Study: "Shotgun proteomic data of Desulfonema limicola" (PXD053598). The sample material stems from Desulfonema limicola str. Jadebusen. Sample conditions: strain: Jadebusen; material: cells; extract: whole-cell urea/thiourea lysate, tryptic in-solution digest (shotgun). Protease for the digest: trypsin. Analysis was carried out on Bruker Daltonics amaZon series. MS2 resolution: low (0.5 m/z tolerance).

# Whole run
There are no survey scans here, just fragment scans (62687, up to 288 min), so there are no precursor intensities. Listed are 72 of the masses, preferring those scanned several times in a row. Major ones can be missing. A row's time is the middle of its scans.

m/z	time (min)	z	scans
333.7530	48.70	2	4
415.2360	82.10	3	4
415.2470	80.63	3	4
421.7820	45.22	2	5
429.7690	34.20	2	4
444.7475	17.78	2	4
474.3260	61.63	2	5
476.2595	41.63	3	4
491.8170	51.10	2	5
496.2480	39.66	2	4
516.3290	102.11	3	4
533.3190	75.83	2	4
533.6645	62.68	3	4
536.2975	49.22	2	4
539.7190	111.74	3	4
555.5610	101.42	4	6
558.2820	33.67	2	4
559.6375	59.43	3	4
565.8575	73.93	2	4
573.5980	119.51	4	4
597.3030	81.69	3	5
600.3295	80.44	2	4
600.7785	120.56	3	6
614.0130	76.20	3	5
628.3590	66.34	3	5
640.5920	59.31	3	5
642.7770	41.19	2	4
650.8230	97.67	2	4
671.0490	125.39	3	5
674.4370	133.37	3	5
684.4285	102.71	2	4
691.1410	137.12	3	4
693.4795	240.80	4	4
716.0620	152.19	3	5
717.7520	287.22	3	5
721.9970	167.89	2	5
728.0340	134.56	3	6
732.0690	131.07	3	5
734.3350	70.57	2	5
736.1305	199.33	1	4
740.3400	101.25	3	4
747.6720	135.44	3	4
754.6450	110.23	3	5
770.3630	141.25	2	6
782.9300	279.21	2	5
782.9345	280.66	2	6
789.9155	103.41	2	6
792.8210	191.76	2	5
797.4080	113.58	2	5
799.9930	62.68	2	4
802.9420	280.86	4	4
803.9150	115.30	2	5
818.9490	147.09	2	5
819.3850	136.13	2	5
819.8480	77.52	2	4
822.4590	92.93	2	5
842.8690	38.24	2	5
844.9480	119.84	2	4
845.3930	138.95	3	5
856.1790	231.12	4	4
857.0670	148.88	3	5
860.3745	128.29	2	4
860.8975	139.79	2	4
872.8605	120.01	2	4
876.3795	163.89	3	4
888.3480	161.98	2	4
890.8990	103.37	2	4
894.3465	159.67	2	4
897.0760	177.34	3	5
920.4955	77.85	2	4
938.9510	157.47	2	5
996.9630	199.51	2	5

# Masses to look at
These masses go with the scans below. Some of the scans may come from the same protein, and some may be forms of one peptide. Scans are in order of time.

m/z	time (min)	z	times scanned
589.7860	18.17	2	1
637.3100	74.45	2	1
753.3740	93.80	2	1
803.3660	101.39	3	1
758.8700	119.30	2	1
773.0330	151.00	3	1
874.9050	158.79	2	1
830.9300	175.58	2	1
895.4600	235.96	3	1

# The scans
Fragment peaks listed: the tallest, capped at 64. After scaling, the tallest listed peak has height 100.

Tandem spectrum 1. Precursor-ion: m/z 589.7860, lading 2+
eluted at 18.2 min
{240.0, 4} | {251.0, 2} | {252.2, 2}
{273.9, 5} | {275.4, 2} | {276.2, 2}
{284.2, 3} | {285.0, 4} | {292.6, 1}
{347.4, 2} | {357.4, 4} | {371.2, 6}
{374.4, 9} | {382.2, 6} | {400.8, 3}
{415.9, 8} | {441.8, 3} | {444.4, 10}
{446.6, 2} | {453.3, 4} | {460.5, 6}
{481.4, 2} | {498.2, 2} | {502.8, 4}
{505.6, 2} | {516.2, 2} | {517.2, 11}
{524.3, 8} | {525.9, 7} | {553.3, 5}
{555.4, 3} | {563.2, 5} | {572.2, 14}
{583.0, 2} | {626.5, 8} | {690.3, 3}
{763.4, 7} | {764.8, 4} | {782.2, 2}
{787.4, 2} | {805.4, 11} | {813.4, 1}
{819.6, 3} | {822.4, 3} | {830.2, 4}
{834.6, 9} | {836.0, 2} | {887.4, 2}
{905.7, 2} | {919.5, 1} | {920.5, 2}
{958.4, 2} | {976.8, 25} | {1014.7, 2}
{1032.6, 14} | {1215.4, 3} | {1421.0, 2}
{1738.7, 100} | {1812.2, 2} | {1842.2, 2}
Peptide call: MAAAAHHDNIK (0.99)
Source protein: Pyridine nucleotide-disulfide oxidoreductase (dnl_49520, A0A975GIG6)
Explained peaks:
ion	m/z
y3-NH3+	357.4
y3+	374.4
y6++	382.2
y8-H2O++	444.4
y8++	453.3
b10++	517.2
y10++	524.3
b6+	553.3
y5+	626.5
b7+	690.3
y6+	763.4
b8-H2O+	787.4
b8+	805.4
y7+	834.6
y8-H2O+	887.4
y8+	905.7
b9+	919.5
y9+	976.8
b10+	1032.6

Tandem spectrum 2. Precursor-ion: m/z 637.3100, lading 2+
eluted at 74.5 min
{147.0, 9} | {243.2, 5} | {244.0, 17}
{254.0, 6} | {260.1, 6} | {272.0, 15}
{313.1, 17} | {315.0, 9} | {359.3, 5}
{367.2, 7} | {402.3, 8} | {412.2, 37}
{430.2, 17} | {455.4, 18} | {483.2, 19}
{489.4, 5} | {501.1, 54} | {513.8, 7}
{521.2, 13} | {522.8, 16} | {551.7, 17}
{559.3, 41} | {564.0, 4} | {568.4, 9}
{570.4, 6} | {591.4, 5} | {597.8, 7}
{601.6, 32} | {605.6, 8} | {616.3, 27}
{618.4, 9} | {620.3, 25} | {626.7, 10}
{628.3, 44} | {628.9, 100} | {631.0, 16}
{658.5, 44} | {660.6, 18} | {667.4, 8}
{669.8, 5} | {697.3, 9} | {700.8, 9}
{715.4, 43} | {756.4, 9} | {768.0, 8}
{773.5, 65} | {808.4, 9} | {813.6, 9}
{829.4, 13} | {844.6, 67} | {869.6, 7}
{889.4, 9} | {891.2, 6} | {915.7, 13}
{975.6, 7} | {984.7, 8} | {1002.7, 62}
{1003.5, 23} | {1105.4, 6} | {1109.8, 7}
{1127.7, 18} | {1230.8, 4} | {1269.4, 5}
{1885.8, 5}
Peptide call: DGVSAADVNNALK (0.99)
Source protein: Glyceraldehyde-3-phosphate dehydrogenase (gap, A0A975GEV8)
Explained peaks:
ion	m/z
y1+	147.0
y2-NH3+	243.2
b3-H2O+	254.0
y2+	260.1
b3+	272.0
y3-H2O+	313.1
b4+	359.3
a5+	402.3
b5-H2O+	412.2
b5+	430.2
b6-H2O+	483.2
b6+	501.1
y11++	551.7
y5+	559.3
b7+	616.3
prec-H2O++	628.3
y6+	658.5
b8-H2O+	697.3
b8+	715.4
y7-NH3+	756.4
y7+	773.5
b9+	829.4
y8+	844.6
y9+	915.7
y10-H2O+	984.7
y10+	1002.7
y10+ isotope	1003.5
b12-H2O+	1109.8
b12+	1127.7

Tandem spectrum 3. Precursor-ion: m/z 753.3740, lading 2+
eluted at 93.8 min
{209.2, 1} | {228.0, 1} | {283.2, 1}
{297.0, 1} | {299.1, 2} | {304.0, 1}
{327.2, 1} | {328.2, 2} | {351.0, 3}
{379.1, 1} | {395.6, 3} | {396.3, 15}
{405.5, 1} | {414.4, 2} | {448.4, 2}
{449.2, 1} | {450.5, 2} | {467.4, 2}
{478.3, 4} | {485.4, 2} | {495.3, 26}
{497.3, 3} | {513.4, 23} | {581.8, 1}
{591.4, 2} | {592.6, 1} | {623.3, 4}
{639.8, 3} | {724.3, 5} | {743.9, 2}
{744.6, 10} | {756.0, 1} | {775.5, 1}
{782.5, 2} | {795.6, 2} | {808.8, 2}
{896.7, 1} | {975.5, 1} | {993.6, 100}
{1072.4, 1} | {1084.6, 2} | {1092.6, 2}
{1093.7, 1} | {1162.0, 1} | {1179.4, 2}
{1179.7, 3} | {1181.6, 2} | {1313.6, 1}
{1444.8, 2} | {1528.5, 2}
Peptide call: GGLVSVPTATSMTER (0.99)
Source protein: AMP binding domains-containing protein (dnl_54330, A0A975GIX6)
Explained peaks:
ion	m/z
a4+	299.1
b5-H2O+	396.3
b5+	414.4
b6-H2O+	495.3
y9++	497.3
b6+	513.4
y5+	623.3
y12++	639.8
y6+	724.3
prec-H2O++	744.6
y9+	993.6
y10+	1092.6
y10+ isotope	1093.7
y11+	1179.7

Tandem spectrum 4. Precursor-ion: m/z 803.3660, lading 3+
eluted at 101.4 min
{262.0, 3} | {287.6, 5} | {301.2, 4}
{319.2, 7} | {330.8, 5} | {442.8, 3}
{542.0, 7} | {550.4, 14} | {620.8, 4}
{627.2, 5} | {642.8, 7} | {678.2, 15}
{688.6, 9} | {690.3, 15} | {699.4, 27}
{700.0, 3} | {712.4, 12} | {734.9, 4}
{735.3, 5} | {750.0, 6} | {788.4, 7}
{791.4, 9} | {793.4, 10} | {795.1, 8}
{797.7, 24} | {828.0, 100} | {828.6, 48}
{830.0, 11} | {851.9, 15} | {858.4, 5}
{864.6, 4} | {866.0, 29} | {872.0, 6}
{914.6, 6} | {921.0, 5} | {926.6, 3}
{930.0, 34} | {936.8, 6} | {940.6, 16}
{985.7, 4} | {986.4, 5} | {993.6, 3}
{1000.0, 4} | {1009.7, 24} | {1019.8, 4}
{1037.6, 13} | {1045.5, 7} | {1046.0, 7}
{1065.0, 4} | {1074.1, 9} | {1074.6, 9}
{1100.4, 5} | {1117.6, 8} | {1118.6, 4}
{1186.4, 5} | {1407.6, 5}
Peptide call: VLRPSDGMEPDSIAYVQC[Carbamidomethyl]AGSR (0.99)
Source protein: Pyridine nucleotide-disulfide oxidoreductase (dnl_49520, A0A975GIG6)
Explained peaks:
ion	m/z
y3-H2O+	301.2
y3+	319.2
b10++	542.0
y5+	550.4
b12++	642.8
y6+	678.2
b13-H2O++	690.3
b13++	699.4
y13++	712.4
b14++	735.3
prec-H2O+++	797.7
a8+	828.6
b16++	866.0
b17-H2O++	921.0
b17++	930.0
y8+	940.6
b9+	985.7
y9-H2O+	993.6
b20++	1074.1
b21++	1117.6

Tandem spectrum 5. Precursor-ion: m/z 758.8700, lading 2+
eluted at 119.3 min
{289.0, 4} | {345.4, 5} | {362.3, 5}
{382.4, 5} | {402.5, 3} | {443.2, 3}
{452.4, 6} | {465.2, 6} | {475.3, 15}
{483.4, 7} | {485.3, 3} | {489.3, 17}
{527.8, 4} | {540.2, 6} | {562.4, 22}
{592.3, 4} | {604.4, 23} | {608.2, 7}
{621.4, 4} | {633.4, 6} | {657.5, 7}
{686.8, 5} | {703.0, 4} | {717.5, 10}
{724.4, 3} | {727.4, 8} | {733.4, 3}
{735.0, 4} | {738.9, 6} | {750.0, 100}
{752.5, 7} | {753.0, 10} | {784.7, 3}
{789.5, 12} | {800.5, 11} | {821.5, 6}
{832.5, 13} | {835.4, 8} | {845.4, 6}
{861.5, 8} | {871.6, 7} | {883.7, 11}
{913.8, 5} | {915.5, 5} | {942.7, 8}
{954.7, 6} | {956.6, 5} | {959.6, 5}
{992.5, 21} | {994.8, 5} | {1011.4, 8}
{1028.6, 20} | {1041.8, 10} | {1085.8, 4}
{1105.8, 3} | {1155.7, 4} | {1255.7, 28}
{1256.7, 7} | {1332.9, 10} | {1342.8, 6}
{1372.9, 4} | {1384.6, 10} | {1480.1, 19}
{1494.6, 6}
Peptide call: LFTYC[Carbamidomethyl]DLDSLNR (0.99)
Source protein: Pyridine nucleotide-disulfide oxidoreductase (dnl_49520, A0A975GIG6)
Explained peaks:
ion	m/z
b3+	362.3
y3+	402.5
y4+	489.3
y5+	604.4
a5+	657.5
y6+	717.5
prec-H2O++	750.0
b6+	800.5
y7+	832.5
y8+	992.5
b8+	1028.6
y9+	1155.7
b11+	1342.8

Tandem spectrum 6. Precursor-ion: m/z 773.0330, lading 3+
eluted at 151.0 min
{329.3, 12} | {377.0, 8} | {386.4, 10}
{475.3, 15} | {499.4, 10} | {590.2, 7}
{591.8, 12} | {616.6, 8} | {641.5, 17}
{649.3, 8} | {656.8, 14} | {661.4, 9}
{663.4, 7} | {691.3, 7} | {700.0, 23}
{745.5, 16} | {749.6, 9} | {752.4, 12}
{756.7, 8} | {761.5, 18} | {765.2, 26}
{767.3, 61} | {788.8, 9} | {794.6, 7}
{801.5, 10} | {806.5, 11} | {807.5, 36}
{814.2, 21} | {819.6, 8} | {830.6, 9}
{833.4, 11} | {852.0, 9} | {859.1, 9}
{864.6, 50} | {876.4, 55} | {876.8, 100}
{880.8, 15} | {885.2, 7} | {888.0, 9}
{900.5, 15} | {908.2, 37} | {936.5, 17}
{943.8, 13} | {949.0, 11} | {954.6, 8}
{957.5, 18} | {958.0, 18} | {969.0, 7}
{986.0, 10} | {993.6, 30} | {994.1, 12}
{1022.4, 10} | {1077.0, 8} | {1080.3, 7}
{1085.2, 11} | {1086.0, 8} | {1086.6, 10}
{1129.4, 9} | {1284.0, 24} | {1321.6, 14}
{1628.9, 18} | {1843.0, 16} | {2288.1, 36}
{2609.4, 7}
Peptide call: ERGDQLALIWTDLDTDAEQK (0.99)
Source protein: AMP binding domains-containing protein (dnl_54330, A0A975GIX6)
Explained peaks:
ion	m/z
b7-H2O++	377.0
y4+	475.3
y5+	590.2
b10++	591.8
y11++	661.4
y6+	691.3
b12++	700.0
b7-H2O+	752.4
b13++	756.7
prec-H2O+++	767.3
y7+	806.5
b14++	814.2
b15++	864.6
b17++	957.5
b18++	1022.4
b19-H2O++	1077.0
y11+	1321.6
b16+	1843.0

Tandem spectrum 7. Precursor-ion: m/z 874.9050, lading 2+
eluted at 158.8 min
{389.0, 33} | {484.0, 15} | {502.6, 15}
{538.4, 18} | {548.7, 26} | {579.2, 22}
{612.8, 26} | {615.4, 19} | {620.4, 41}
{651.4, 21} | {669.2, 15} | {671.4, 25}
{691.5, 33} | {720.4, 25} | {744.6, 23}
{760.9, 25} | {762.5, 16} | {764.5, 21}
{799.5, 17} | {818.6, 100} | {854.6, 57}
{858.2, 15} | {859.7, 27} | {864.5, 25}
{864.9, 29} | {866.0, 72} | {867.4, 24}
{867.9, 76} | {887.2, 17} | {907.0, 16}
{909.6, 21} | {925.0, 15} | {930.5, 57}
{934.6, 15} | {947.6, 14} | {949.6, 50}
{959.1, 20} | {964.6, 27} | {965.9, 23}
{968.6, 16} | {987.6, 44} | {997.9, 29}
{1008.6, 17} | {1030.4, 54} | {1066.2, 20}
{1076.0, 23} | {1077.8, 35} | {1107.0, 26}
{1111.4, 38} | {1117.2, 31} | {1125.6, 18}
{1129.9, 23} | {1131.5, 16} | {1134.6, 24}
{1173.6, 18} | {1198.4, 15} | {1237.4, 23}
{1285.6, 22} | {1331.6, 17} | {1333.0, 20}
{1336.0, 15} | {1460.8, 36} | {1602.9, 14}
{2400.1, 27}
Peptide call: DIVDSISEAGAAAMEAAK (0.99)
Source protein: Pyridine nucleotide-disulfide oxidoreductase (dnl_49520, A0A975GIG6)
Explained peaks:
ion	m/z
a6+	615.4
y6+	620.4
y7+	691.5
y8-H2O+	744.6
y16++	760.9
y8+	762.5
b8+	859.7
prec-H2O++	866.0
b9+	930.5
b10+	987.6
b14+	1331.6
b15+	1460.8
b17+	1602.9

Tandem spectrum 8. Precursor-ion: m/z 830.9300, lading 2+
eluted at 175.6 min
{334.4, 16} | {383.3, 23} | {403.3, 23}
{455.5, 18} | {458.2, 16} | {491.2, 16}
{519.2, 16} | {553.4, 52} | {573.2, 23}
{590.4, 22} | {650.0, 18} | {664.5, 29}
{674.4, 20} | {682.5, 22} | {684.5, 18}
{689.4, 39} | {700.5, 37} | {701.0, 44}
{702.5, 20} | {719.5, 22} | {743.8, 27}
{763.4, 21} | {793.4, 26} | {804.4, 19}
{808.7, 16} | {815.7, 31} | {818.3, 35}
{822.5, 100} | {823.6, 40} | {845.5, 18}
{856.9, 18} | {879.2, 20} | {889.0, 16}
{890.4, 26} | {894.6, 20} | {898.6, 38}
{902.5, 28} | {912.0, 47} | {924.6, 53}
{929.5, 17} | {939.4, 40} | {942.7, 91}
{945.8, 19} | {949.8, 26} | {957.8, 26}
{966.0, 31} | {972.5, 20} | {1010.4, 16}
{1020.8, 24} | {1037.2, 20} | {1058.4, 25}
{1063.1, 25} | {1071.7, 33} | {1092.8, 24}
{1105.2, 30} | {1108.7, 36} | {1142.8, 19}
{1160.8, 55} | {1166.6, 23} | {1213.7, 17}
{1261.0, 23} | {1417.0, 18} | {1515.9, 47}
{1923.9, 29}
Peptide call: FNWAAEIFEGLHVK (0.99)
Source protein: AMP binding domains-containing protein (dnl_54330, A0A975GIX6)
Explained peaks:
ion	m/z
y3+	383.3
b4+	519.2
y5+	553.4
b5-NH3+	573.2
b5+	590.4
y6-H2O+	664.5
y6+	682.5
y12++	700.5
b6-NH3+	702.5
b6+	719.5
y8+	942.7
y9+	1071.7
b9+	1108.7
y10+	1142.8
y11+	1213.7

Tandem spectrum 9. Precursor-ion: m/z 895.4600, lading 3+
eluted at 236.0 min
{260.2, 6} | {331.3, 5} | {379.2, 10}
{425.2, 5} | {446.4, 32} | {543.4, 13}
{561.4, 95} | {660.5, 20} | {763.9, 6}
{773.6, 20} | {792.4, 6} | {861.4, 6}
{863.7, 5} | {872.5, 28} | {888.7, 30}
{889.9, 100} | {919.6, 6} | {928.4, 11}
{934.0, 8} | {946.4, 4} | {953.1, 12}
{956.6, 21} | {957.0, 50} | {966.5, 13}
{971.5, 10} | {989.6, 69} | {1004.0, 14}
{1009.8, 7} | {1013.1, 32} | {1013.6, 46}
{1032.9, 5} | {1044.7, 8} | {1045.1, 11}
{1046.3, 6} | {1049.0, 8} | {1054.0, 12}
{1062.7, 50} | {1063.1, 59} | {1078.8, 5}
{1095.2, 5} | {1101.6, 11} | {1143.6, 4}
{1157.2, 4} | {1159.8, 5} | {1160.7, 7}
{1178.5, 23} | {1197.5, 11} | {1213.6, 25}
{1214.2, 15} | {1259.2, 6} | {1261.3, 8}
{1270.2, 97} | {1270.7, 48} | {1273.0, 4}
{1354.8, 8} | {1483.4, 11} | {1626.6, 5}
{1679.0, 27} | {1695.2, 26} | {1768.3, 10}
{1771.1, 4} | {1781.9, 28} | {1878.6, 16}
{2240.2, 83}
Peptide call: FESYKPDVIVAFEGLTDLVDDALK (0.99)
Source protein: AMP binding domains-containing protein (dnl_54330, A0A975GIX6)
Explained peaks:
ion	m/z
y3+	331.3
y4+	446.4
y5-H2O+	543.4
y5+	561.4
y6+	660.5
y7+	773.6
y8+	888.7
prec-H2O+++	889.9
b17++	957.0
b8+	966.5
y9-H2O+	971.5
y9+	989.6
b18-H2O++	1004.0
b18++	1013.1
b19-H2O++ or b19-NH3++	1054.0
b19++	1062.7
y11+	1159.8
b10-H2O+	1160.7
b22++	1213.6

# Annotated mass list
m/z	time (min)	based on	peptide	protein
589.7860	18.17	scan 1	MAAAAHHDNIK	Pyridine nucleotide-disulfide oxidoreductase (A0A975GIG6)
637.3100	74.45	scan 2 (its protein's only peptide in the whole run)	DGVSAADVNNALK	gap (rests on one peptide)
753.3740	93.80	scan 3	GGLVSVPTATSMTER	AMP binding domains-containing protein (A0A975GIX6)
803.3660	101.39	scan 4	VLRPSDGMEPDSIAYVQC[Carbamidomethyl]AGSR	Pyridine nucleotide-disulfide oxidoreductase (A0A975GIG6)
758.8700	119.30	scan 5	LFTYC[Carbamidomethyl]DLDSLNR	Pyridine nucleotide-disulfide oxidoreductase (A0A975GIG6)
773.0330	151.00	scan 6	ERGDQLALIWTDLDTDAEQK	AMP binding domains-containing protein (A0A975GIX6)
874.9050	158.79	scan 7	DIVDSISEAGAAAMEAAK	Pyridine nucleotide-disulfide oxidoreductase (A0A975GIG6)
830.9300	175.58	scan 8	FNWAAEIFEGLHVK	AMP binding domains-containing protein (A0A975GIX6)
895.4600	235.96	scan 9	FESYKPDVIVAFEGLTDLVDDALK	AMP binding domains-containing protein (A0A975GIX6)

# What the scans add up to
- Scans 1, 4, 5 and 7: 4 peptides of Pyridine nucleotide-disulfide oxidoreductase (dnl_49520, A0A975GIG6). These scans cover residues 68-90, 233-254 and 405-422 of its 435 residues.
- Scans 3, 6, 8 and 9: 4 peptides of AMP binding domains-containing protein (dnl_54330, A0A975GIX6). These scans cover residues 42-75, 123-137 and 143-166 of its 585 residues.